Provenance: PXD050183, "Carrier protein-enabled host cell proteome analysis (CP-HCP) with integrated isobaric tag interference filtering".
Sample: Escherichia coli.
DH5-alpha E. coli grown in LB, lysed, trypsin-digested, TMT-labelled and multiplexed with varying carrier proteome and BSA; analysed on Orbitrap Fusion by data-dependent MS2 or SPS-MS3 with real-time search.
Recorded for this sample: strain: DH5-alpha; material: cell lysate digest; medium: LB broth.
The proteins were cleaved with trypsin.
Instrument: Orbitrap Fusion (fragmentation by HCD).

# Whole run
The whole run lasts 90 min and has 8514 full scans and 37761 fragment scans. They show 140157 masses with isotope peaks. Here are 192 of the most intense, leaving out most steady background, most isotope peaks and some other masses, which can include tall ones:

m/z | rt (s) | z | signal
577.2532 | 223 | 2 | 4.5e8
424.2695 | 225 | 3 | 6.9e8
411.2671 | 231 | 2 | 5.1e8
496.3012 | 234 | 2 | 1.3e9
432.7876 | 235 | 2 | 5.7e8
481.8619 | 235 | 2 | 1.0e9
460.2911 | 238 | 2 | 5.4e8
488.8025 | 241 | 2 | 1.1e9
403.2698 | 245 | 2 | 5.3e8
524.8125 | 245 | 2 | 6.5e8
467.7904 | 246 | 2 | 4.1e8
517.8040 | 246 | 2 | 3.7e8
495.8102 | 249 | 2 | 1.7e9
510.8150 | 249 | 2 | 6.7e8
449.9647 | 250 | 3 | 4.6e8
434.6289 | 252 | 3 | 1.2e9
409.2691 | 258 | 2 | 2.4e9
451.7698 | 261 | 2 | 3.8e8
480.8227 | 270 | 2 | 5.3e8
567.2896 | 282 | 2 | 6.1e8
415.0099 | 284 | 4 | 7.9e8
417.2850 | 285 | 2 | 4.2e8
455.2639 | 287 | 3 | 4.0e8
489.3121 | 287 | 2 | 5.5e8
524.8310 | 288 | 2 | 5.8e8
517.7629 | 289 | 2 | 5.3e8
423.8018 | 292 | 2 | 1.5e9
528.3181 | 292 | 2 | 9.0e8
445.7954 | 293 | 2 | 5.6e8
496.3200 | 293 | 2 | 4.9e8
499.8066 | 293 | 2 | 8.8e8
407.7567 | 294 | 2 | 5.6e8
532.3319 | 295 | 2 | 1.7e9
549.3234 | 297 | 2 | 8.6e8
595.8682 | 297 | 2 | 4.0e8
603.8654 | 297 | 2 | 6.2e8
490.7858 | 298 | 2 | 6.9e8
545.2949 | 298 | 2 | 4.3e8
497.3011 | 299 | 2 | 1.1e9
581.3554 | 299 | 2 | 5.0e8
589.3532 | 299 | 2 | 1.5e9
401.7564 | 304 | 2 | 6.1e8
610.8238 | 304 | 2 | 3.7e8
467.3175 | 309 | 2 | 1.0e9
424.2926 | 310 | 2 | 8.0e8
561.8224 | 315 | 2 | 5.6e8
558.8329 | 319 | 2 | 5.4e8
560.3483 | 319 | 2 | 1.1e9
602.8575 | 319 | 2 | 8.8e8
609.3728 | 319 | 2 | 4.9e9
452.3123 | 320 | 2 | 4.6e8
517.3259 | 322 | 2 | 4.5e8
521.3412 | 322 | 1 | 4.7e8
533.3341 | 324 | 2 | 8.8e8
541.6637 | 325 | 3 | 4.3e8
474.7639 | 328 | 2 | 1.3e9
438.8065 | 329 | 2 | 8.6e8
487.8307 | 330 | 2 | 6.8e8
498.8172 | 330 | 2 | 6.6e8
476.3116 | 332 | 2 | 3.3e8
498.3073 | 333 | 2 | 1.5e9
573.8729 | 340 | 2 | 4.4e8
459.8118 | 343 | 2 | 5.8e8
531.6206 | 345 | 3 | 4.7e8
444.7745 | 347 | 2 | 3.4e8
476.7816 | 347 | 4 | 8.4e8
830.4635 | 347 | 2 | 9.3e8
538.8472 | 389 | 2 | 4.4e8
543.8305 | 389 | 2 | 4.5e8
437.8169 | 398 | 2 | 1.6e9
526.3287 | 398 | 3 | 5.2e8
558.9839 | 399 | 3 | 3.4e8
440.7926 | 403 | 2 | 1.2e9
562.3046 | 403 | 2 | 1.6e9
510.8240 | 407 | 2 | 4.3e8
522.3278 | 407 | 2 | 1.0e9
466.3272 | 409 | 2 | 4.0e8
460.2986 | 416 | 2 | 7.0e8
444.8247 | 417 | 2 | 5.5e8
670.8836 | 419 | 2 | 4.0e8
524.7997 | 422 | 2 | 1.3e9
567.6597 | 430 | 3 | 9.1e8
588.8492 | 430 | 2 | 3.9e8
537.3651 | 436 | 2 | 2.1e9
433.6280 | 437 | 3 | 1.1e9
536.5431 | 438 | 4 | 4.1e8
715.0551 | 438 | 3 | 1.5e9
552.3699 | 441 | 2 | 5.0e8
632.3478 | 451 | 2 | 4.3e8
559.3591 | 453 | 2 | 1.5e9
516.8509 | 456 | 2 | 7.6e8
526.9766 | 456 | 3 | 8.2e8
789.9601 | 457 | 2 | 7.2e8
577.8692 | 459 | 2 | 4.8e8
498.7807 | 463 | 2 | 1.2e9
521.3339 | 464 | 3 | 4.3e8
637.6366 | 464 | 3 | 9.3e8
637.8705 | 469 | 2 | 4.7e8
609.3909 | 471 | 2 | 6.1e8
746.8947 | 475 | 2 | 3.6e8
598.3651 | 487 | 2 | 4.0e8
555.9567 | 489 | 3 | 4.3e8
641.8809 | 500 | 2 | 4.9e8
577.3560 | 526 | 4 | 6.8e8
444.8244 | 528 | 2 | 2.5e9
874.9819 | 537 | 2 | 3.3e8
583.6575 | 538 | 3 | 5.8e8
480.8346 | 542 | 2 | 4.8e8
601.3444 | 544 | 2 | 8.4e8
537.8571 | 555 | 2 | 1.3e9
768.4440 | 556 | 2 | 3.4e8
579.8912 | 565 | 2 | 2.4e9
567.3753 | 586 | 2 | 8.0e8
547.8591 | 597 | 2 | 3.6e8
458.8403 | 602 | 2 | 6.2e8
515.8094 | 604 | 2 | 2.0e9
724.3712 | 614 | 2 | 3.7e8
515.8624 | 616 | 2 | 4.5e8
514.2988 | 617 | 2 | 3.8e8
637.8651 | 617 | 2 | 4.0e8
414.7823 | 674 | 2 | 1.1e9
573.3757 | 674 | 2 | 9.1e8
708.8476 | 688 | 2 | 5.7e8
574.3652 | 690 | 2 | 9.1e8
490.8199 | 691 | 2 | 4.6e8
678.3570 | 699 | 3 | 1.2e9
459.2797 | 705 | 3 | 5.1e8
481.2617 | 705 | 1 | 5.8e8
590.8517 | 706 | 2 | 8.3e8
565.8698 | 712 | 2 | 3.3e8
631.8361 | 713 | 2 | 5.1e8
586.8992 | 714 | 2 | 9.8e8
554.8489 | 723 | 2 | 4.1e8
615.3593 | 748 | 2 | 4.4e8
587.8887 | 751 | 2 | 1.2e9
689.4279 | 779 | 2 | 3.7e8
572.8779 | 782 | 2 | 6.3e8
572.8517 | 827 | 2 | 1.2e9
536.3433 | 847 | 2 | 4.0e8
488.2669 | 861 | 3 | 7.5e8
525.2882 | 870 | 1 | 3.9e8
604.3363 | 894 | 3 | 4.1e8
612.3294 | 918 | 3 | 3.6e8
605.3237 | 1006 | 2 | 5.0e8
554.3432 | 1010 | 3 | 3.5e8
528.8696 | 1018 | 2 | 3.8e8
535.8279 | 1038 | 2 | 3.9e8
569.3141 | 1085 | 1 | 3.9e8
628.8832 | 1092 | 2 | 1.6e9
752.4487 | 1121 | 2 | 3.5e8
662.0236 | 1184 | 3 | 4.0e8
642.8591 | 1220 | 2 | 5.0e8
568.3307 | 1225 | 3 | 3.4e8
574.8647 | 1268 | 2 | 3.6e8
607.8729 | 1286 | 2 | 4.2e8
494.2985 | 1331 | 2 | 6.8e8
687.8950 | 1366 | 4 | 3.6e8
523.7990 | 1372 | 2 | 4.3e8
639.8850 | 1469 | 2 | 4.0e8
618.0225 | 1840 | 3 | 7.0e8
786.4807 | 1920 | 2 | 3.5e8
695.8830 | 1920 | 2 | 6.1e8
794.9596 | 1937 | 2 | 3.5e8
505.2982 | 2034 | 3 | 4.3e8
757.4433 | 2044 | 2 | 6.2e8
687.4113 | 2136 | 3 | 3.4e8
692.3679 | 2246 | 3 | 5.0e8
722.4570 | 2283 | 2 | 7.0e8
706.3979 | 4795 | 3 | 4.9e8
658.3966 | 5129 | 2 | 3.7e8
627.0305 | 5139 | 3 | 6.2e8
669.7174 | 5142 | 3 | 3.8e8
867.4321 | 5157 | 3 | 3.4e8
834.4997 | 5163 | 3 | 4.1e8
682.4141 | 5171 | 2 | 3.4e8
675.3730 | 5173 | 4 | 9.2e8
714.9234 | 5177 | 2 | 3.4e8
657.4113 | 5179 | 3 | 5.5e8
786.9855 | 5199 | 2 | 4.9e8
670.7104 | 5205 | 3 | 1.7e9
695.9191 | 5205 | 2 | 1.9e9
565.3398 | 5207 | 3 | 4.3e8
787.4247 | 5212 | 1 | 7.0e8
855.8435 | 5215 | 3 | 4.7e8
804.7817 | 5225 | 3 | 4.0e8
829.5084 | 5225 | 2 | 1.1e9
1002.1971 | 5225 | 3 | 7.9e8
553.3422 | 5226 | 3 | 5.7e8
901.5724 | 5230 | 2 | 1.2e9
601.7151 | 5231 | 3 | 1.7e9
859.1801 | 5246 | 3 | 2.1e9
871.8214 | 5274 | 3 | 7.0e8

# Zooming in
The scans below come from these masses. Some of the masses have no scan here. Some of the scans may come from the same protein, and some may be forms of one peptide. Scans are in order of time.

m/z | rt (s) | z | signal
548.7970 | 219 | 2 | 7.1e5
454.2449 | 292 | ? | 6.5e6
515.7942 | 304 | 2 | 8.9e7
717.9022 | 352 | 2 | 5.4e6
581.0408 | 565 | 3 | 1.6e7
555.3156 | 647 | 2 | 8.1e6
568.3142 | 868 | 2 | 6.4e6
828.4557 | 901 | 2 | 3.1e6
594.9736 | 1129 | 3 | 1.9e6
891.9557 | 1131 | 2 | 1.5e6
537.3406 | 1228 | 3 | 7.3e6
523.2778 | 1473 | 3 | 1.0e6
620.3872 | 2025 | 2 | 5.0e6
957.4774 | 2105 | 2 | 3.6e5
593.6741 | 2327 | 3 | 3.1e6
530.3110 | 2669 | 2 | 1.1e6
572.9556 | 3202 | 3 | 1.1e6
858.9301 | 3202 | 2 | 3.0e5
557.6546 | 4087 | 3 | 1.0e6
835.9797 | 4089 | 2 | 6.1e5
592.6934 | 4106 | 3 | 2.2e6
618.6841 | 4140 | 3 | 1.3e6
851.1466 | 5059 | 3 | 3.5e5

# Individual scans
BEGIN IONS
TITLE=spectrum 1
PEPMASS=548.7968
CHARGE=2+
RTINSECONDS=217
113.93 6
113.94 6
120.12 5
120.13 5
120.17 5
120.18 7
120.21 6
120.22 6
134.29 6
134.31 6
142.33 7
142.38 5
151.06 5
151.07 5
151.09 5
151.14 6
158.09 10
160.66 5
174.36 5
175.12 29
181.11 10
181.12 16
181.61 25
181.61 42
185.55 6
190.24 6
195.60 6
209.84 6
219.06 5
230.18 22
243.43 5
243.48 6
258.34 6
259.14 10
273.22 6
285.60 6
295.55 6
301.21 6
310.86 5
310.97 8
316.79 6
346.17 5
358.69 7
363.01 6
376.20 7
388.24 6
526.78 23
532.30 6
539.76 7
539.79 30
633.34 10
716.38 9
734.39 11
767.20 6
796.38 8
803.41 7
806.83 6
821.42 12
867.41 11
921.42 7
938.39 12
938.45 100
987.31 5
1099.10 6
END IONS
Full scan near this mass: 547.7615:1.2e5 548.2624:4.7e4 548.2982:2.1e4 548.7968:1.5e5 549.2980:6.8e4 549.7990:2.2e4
Top candidate: [+229.1629]-ASSGTTSTR
Estimated probability: 85%
Alternatives: something else (confidence 15%)
Fragment ions: {"y1-NH3": 158.09, "y1": 175.12, "y2-NH3": 259.14, "a1": 273.22, "b1": 301.21, "y3-NH3": 346.17, "b2": 388.24, "b4": 532.30, "prec-H2O++": 539.79, "b5": 633.34, "b6-H2O": 716.38, "b6": 734.39, "y8": 796.38, "b7-H2O": 803.41, "b7": 821.42}

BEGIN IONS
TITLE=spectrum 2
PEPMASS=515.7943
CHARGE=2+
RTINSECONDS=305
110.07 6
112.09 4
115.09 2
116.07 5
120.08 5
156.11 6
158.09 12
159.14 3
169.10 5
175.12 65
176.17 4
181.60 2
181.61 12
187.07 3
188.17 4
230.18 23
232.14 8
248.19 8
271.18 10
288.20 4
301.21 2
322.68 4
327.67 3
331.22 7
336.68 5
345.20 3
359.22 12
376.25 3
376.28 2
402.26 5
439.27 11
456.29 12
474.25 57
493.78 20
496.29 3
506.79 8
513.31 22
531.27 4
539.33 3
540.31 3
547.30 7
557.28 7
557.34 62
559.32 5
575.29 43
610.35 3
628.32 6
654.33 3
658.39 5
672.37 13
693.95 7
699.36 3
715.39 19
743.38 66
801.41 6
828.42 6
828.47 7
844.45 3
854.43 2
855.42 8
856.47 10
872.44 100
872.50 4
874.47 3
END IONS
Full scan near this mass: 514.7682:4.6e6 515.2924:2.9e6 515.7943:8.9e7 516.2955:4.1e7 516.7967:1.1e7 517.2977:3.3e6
Top candidate: [+229.1629]-EDTPAIR
Estimated probability: 85%
Alternatives: something else (confidence 15%)
Fragment ions: {"immonium R-NH3": 112.09, "y1-NH3": 158.09, "PA internal": 169.10, "y1": 175.12, "y2-NH3": 271.18, "y2": 288.20, "a1": 331.22, "b1": 359.22, "y4-NH3": 439.27, "y4": 456.29, "b2": 474.25, "prec-H2O++": 506.79, "y5-H2O": 539.33, "y5-NH3": 540.31, "a3": 547.30, "b3-H2O": 557.28, "y5": 557.34, "b3": 575.29, "b4-H2O": 654.33, "y6": 672.37, "a5": 715.39, "b5": 743.38, "a6": 828.47, "b6": 856.47}

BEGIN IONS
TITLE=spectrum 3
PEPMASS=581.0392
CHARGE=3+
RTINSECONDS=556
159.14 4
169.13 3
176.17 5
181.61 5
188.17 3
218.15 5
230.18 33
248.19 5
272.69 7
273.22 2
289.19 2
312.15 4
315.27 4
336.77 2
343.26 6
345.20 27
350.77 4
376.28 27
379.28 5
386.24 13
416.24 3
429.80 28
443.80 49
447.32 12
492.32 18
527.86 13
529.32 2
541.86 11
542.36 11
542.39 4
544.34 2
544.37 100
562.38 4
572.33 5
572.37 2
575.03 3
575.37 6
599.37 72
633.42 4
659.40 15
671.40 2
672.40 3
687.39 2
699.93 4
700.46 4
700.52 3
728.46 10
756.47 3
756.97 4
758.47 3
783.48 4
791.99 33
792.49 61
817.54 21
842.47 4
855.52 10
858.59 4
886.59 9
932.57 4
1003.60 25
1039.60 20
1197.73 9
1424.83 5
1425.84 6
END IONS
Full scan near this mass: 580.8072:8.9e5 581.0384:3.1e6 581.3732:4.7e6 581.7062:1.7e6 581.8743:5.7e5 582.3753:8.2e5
Top candidate: [+229.1629]-IK[+229.1629]GEPVDPAK[+229.1629]
Estimated probability: 99%
Alternatives: none close
Fragment ions: {"y3++": 272.69, "a1": 315.27, "b1": 343.26, "b2++": 350.77, "y1": 376.28, "b3++": 379.28, "b4++": 443.80, "y2": 447.32, "b5++": 492.32, "b6++": 541.86, "b6++ M+1": 542.36, "y3": 544.37, "prec-H2O+++": 575.03, "prec-NH3+++": 575.37, "b7++": 599.37, "y4": 659.40, "y9++": 699.93, "b2": 700.52, "y5": 758.47, "y6": 855.52, "a4": 858.59, "b4": 886.59, "b7": 1197.73}

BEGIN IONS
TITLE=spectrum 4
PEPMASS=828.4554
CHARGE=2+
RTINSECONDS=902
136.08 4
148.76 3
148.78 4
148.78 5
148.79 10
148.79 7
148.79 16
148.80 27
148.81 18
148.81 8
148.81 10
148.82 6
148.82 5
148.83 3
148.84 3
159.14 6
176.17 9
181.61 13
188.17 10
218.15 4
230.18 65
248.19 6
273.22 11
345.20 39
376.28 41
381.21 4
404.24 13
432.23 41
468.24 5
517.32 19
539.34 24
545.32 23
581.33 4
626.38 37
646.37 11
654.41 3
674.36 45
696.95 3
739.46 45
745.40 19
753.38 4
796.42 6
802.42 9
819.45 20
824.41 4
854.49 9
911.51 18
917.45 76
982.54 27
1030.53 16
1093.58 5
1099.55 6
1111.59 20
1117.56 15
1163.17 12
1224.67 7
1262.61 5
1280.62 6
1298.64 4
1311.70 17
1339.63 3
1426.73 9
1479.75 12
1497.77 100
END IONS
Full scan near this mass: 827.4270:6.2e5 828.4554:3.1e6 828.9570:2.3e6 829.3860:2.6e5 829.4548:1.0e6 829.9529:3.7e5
Top candidate: [+229.1629]-DSIEAGDISYK[+229.1629]
Estimated probability: 99%
Alternatives: none close
Fragment ions: {"immonium Y": 136.08, "b1": 345.20, "y1": 376.28, "a2": 404.24, "b2": 432.23, "a3": 517.32, "y2": 539.34, "b3": 545.32, "y3": 626.38, "a4": 646.37, "b4": 674.36, "y4": 739.46, "b5": 745.40, "b6": 802.42, "prec-H2O++": 819.45, "y5": 854.49, "y6": 911.51, "b7": 917.45, "y7": 982.54, "b8": 1030.53, "y8-H2O": 1093.58, "b9-H2O": 1099.55, "y8": 1111.59, "b9": 1117.56, "y9": 1224.67, "b10-H2O": 1262.61, "b10": 1280.62, "y10": 1311.70}

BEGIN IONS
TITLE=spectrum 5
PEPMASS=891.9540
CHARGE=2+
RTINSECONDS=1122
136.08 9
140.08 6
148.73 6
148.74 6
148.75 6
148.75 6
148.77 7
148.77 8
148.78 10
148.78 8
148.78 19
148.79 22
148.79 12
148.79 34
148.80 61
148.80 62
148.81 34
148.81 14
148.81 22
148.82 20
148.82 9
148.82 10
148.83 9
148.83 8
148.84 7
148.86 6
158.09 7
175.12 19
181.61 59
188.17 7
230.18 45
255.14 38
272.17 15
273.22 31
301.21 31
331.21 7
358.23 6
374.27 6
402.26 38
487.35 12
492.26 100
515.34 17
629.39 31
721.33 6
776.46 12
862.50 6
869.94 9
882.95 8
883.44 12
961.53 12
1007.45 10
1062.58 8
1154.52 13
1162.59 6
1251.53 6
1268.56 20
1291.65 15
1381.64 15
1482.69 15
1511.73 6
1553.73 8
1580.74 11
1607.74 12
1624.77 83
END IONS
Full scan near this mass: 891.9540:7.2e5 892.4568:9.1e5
Top candidate: [+229.1629]-ATLNFNATGGDGYPR
Estimated probability: 99%
Alternatives: none close
Fragment ions: {"immonium Y": 136.08, "y1-NH3": 158.09, "y1": 175.12, "y2-NH3": 255.14, "y2": 272.17, "b1": 301.21, "a2": 374.27, "b2": 402.26, "a3": 487.35, "y4": 492.26, "b3": 515.34, "b4": 629.39, "y7": 721.33, "b5": 776.46, "prec-H2O++": 882.95, "prec-NH3++": 883.44, "b7": 961.53, "y10": 1007.45, "b8": 1062.58, "y11": 1154.52, "y12-NH3": 1251.53, "y12": 1268.56, "b11": 1291.65, "y13": 1381.64, "y14": 1482.69, "b13": 1511.73}

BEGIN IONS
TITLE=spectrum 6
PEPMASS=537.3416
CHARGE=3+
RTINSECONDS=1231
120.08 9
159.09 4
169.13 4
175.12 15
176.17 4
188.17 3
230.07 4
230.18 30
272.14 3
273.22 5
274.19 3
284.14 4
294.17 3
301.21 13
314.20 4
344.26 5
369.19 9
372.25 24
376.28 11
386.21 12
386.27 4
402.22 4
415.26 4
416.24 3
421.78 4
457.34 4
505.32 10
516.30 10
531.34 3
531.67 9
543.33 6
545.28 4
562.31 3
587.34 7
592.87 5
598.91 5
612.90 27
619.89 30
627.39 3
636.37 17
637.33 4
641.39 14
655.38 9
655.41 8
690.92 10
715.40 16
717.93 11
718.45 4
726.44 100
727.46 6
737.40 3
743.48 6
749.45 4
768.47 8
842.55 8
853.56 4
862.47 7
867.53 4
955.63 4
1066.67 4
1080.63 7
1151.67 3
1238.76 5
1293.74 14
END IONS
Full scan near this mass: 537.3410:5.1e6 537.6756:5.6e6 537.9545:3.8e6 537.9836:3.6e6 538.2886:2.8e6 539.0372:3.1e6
Top candidate: [+229.1629]-AAPWLVK[+229.1629]PNR
Estimated probability: 99%
Alternatives: none close
Fragment ions: {"immonium W": 159.09, "y1": 175.12, "y2-NH3": 272.14, "PW internal": 284.14, "b1": 301.21, "a2": 344.26, "y3-NH3": 369.19, "b2": 372.25, "y3": 386.21, "y5++": 421.78, "VK[+229.1629] internal": 457.34, "prec-H2O+++": 531.34, "prec-NH3+++": 531.67, "b7++": 612.90, "y8++": 619.89, "a4": 627.39, "b4": 655.38, "y9++": 655.41, "b9++": 718.45, "y4": 743.48, "b5": 768.47, "y5": 842.55, "PWLVK[+229.1629] internal": 853.56, "b6": 867.53, "y6": 955.63, "y8": 1238.76}

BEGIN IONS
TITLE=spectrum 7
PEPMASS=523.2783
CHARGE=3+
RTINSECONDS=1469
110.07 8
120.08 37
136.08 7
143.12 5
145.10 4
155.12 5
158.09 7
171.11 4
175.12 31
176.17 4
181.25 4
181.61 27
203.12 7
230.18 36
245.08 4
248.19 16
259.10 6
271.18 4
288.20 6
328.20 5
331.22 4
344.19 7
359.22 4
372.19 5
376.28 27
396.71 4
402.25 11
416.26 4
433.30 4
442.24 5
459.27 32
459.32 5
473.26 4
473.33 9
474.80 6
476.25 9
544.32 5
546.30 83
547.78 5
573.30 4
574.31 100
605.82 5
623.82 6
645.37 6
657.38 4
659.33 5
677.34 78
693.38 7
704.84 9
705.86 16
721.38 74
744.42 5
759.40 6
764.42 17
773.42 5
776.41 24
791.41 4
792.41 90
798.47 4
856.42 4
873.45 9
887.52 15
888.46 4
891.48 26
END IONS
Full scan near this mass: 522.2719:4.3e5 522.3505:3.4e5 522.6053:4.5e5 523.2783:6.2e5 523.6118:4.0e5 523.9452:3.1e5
Top candidate: [+229.1629]-TGADFAVMSGGGIR
Estimated probability: 99%
Alternatives: none close
Fragment ions: {"immonium F": 120.08, "AV-CO internal": 143.12, "y1-NH3": 158.09, "AV internal": 171.11, "y1": 175.12, "SGGG internal": 259.10, "y2-NH3": 271.18, "y2": 288.20, "y3-NH3": 328.20, "y4": 402.25, "y5-NH3": 442.24, "y5": 459.27, "y6": 546.30, "y7-H2O": 659.33, "y7": 677.34, "b5": 721.38, "y8": 776.41, "b6": 792.41, "b7": 891.48}

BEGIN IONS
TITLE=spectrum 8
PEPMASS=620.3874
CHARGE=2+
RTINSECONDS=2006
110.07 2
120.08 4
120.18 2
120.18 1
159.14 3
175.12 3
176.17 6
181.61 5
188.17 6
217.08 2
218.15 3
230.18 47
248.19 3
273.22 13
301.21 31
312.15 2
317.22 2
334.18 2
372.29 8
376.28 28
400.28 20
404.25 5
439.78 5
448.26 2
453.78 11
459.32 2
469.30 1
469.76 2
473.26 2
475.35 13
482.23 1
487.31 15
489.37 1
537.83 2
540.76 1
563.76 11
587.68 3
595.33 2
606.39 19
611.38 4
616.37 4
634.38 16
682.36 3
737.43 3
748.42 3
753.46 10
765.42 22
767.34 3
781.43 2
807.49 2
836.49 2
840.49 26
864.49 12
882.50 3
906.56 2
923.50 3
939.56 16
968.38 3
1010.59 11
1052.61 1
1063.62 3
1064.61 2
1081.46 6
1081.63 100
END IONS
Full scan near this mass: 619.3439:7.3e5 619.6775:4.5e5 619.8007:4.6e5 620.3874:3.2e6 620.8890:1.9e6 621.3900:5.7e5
Top candidate: [+229.1629]-AVSFMVK[+229.1629]
Estimated probability: 99%
Alternatives: none close
Fragment ions: {"immonium F": 120.08, "a1": 273.22, "b1": 301.21, "a2": 372.29, "y1": 376.28, "b2": 400.28, "a3": 459.32, "b3-H2O": 469.30, "y2": 475.35, "b3": 487.31, "y3": 606.39, "prec-H2O++": 611.38, "b4-H2O": 616.37, "b4": 634.38, "a5": 737.43, "y4": 753.46, "b5": 765.42, "a6": 836.49, "y5": 840.49, "b6": 864.49, "y6": 939.56}

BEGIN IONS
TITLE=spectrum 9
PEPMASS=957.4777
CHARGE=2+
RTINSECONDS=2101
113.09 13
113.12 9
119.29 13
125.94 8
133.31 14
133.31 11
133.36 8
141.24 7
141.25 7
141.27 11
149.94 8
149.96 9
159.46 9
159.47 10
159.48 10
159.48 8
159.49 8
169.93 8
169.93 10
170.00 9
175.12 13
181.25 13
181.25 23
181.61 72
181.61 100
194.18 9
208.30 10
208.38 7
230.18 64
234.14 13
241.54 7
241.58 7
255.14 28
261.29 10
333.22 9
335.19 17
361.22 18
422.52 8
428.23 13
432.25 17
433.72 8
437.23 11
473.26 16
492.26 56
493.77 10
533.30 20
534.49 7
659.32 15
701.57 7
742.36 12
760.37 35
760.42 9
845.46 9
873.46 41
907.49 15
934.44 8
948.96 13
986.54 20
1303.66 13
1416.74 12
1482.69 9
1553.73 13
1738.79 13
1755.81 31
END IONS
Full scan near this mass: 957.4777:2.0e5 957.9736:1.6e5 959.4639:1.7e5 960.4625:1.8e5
Relative to scan 5, this peptide measures about 131.05 Da heavier. Recurring here: that scan's y1, y4 and y14. Moved by the same mass: that scan's b1 to 432.25 (b2 here), b2 to 533.30 (b3 here), b4 to 760.42 (b5 here), b5 to 907.49 (b6 here).
Top candidate: [+229.1629]-MATLNFNATGGDGYPR
Estimated probability: 90%
Alternatives: none close
Fragment ions: {"y1": 175.12, "y2-NH3": 255.14, "a1": 333.22, "b1": 361.22, "b2": 432.25, "y4": 492.26, "b3": 533.30, "b5": 760.42, "b6": 907.49, "prec-NH3++": 948.96, "y14": 1482.69, "y15": 1553.73}

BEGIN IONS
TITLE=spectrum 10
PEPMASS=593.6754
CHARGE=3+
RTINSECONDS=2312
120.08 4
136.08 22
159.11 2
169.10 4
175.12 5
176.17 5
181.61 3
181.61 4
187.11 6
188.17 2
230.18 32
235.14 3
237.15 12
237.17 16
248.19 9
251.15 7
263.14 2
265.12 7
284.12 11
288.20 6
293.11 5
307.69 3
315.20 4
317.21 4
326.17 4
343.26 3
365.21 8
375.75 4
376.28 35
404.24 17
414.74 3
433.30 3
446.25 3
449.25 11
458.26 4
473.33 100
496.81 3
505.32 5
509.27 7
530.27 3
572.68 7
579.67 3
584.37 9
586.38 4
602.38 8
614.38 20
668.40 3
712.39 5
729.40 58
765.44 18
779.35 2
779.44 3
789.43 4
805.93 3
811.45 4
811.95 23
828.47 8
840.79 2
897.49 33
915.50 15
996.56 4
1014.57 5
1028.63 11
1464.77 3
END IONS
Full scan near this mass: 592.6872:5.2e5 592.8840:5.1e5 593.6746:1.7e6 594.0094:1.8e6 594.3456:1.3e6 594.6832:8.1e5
Top candidate: [+229.1629]-SSPLDVSVYEPK[+229.1629]
Estimated probability: 99%
Alternatives: none close
Fragment ions: {"immonium Y": 136.08, "VS-CO internal": 159.11, "VS-H2O internal": 169.10, "VS internal": 187.11, "y2++": 237.17, "b1": 317.21, "y1": 376.28, "b2": 404.24, "y2": 473.33, "y3-H2O": 584.37, "a4": 586.38, "y3": 602.38, "b4": 614.38, "b5": 729.40, "y4": 765.44, "b6": 828.47, "b7-H2O": 897.49, "b7": 915.50, "b8-H2O": 996.56, "b8": 1014.57}

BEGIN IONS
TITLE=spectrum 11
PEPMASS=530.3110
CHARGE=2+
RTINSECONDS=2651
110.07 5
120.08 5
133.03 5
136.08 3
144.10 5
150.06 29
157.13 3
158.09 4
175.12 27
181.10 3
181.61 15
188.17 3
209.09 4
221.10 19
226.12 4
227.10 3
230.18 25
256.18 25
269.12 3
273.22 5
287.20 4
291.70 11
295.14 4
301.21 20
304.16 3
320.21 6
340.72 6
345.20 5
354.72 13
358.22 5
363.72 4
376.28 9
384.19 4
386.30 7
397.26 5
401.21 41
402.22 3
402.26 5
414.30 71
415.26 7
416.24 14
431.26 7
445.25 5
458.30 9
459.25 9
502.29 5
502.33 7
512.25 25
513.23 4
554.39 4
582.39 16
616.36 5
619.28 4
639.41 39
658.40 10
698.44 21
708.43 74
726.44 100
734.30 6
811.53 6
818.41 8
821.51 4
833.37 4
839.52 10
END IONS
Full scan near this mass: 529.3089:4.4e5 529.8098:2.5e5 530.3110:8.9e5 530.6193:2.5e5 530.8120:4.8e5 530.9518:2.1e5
Top candidate: [+229.1629]-ALPAGSLAM
Estimated probability: 99%
Alternatives: none close
Fragment ions: {"y1": 150.06, "y2": 221.10, "PAG internal": 226.12, "a1": 273.22, "b1": 301.21, "a2": 386.30, "b2": 414.30, "a4": 554.39, "b4": 582.39, "b5": 639.41, "a6": 698.44, "b6-H2O": 708.43, "b6": 726.44, "a7": 811.53, "b7-H2O": 821.51, "b7": 839.52}

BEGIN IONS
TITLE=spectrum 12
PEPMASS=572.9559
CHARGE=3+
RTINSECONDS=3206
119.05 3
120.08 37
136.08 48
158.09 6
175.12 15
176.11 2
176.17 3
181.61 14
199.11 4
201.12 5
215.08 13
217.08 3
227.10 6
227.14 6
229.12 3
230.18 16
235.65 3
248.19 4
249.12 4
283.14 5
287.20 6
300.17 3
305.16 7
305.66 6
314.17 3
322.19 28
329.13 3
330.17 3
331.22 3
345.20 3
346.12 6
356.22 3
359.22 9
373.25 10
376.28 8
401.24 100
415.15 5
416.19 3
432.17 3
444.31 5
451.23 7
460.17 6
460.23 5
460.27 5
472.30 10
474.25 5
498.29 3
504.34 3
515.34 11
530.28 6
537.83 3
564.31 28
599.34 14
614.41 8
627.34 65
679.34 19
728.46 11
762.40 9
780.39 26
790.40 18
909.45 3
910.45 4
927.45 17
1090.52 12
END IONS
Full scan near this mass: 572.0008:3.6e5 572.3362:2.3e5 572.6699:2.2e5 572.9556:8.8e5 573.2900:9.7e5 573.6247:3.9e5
Top candidate: [+229.1629]-GNPEYFTDIEFR
Estimated probability: 99%
Alternatives: none close
Fragment ions: {"immonium F": 120.08, "immonium Y": 136.08, "y1-NH3": 158.09, "y1": 175.12, "PE-CO internal": 199.11, "DI-CO internal": 201.12, "TD internal": 217.08, "PE internal": 227.10, "DI internal": 229.12, "FT internal": 249.12, "y2-NH3": 305.16, "y2": 322.19, "TDI internal": 330.17, "y3": 451.23, "y4": 564.31, "b4": 627.34, "y5": 679.34, "a5": 762.40, "y6": 780.39, "b5": 790.40, "y7-H2O": 909.45, "y7-H2O M+1": 910.45, "y7": 927.45, "y8": 1090.52}

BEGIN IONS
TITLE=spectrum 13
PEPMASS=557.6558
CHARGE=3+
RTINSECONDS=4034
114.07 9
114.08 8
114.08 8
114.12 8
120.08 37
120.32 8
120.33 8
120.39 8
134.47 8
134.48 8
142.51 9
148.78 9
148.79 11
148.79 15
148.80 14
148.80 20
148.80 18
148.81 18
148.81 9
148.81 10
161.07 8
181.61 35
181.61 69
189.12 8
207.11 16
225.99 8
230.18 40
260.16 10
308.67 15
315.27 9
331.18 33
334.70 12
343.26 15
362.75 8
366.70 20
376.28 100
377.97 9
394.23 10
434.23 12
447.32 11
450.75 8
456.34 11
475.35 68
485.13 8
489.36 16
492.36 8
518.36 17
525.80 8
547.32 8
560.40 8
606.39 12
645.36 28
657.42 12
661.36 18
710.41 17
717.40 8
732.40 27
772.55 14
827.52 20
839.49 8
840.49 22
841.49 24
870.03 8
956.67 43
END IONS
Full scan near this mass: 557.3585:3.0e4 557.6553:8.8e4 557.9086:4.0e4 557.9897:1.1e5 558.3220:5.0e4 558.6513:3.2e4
Compared with scan 8, the neutral mass is about 431.19 Da heavier. Shared peaks include scan 8's y1, y2, y3 and y5. Moved by the same mass: that scan's b1 to 732.40 (b5 here).
Top candidate: [+229.1629]-GM[+15.9949]INAVSFMVK[+229.1629]
Estimated probability: 99%
Alternatives: none close
Fragment ions: {"immonium F": 120.08, "y1": 376.28, "b2": 434.23, "y2": 475.35, "b3": 547.32, "y3": 606.39, "b4": 661.36, "b5": 732.40, "y5": 840.49}

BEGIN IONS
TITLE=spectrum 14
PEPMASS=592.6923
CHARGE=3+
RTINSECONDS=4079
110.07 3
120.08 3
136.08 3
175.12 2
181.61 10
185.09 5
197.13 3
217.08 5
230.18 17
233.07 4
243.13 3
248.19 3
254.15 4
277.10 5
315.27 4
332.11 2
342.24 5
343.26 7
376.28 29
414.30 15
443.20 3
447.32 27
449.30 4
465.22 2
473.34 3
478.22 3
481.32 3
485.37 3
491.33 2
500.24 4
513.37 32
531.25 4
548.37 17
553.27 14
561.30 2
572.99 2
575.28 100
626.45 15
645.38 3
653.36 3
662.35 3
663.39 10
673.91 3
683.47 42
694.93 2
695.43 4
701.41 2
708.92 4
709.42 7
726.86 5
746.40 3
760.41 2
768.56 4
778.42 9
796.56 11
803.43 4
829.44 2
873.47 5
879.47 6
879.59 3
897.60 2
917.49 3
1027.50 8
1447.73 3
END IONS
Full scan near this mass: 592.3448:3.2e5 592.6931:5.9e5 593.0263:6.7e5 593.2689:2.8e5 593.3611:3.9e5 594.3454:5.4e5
Top candidate: [+229.1629]-IAVIGLTTDDTAK[+229.1629]
Estimated probability: 99%
Alternatives: none close
Fragment ions: {"a1": 315.27, "b1": 343.26, "y1": 376.28, "b2": 414.30, "y2": 447.32, "a3": 485.37, "b3": 513.37, "y3": 548.37, "b4": 626.45, "y4-H2O": 645.38, "y4": 663.39, "b5": 683.47, "y5-H2O": 760.41, "a6": 768.56, "y5": 778.42, "b6": 796.56, "y6": 879.47, "b7-H2O": 879.59, "b7": 897.60}

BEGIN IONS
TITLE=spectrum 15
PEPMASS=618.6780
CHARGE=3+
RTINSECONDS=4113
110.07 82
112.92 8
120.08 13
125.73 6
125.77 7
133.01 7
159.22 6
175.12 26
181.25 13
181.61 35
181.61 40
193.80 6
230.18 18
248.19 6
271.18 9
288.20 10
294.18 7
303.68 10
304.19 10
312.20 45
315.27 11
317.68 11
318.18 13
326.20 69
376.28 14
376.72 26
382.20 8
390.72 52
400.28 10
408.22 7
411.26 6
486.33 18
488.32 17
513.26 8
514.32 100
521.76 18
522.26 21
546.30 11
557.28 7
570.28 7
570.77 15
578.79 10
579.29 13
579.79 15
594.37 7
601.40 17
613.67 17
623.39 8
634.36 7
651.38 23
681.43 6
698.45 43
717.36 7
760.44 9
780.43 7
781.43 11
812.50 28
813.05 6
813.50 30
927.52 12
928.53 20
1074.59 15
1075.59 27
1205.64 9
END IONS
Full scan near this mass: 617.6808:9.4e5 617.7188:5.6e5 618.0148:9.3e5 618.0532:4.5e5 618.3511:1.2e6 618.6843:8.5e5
Top candidate: [+229.1629]-IGNHEFDNPLTVLR
Estimated probability: 99%
Alternatives: none close
Fragment ions: {"immonium H": 110.07, "immonium F": 120.08, "y1": 175.12, "y2-NH3": 271.18, "y2": 288.20, "b4-NH3++": 317.68, "b4++": 326.20, "b5-NH3++": 382.20, "b5++": 390.72, "b2": 400.28, "PLTV internal": 411.26, "a3": 486.33, "y4": 488.32, "b7-NH3++": 513.26, "b3": 514.32, "b7++": 521.76, "b7++ M+1": 522.26, "b8-NH3++": 570.28, "b8++": 578.79, "b8++ M+1": 579.29, "b8++ M+2": 579.79, "y5": 601.40, "b4-NH3": 634.36, "b4": 651.38, "y6-NH3": 681.43, "y6": 698.45, "b5": 780.43, "y7": 812.50, "y7 M+1": 813.50, "y8": 927.52, "y9": 1074.59}

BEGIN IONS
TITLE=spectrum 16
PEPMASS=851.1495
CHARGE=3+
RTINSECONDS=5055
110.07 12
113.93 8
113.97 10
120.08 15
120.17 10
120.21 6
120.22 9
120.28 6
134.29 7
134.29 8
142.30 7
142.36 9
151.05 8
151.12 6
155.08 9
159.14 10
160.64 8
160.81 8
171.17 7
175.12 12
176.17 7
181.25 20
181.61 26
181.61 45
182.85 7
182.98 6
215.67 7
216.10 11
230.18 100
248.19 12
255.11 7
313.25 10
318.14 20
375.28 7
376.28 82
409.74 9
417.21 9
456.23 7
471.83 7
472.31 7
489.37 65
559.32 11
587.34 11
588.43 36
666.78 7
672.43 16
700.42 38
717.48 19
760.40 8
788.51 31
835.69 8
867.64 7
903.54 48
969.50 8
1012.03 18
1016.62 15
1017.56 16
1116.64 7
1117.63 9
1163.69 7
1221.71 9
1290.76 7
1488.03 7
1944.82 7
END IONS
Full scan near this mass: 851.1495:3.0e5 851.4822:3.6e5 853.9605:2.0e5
Top candidate: LDNK[+229.1629]PGYVNTGFIDAEVLK[+229.1629]
Estimated probability: 99%
Alternatives: none close
Fragment ions: {"immonium F": 120.08, "y1": 376.28, "y2": 489.37, "DNK[+229.1629] internal": 587.34, "y3": 588.43, "a4": 672.43, "b4": 700.42, "y4": 717.48, "y5": 788.51, "y6": 903.54, "y7": 1016.62, "b7": 1017.56, "b8": 1116.64, "y8": 1163.69}

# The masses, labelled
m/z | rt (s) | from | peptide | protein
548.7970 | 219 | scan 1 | [+229.1629]-ASSGTTSTR | ilvB
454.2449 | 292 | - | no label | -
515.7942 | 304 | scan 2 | [+229.1629]-EDTPAIR | rpmD
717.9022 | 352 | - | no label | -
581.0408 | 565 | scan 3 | [+229.1629]-IK[+229.1629]GEPVDPAK[+229.1629] | ushA
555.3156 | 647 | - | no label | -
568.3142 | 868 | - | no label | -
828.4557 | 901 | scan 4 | [+229.1629]-DSIEAGDISYK[+229.1629] | ushA
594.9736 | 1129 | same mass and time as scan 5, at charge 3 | [+229.1629]-ATLNFNATGGDGYPR | ushA
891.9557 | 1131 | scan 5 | [+229.1629]-ATLNFNATGGDGYPR | ushA
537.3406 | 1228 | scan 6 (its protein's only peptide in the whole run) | [+229.1629]-AAPWLVK[+229.1629]PNR | fruK (rests on one peptide)
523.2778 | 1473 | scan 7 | [+229.1629]-TGADFAVMSGGGIR | ushA
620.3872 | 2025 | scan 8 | [+229.1629]-AVSFMVK[+229.1629] | rpmD
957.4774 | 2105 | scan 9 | [+229.1629]-MATLNFNATGGDGYPR | ushA
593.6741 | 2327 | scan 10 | [+229.1629]-SSPLDVSVYEPK[+229.1629] | ushA
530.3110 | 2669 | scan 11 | [+229.1629]-ALPAGSLAM | ushA
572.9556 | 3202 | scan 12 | [+229.1629]-GNPEYFTDIEFR | ushA
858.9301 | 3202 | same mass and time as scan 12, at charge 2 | [+229.1629]-GNPEYFTDIEFR | ushA
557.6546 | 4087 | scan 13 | [+229.1629]-GM[+15.9949]INAVSFMVK[+229.1629] | rpmD
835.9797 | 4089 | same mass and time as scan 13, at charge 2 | [+229.1629]-GM[+15.9949]INAVSFMVK[+229.1629] | rpmD
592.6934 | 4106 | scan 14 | [+229.1629]-IAVIGLTTDDTAK[+229.1629] | ushA
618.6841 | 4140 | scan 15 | [+229.1629]-IGNHEFDNPLTVLR | ushA
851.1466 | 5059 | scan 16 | LDNK[+229.1629]PGYVNTGFIDAEVLK[+229.1629] | ushA

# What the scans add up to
- Scans 2, 8 and 13: 3 peptides of Large ribosomal subunit protein uL30 (rpmD, P0AG53). These scans cover residues 39-56 of its 59 residues.
- Scans 3, 4, 5, 7, 9, 10, 11, 12, 14, 15 and 16: 11 peptides of Protein UshA (ushA, P07024). These scans cover residues 114-127, 165-177, 179-190, 239-247, 397-421, 480-489, 493-527 and 533-544 of its 550 residues.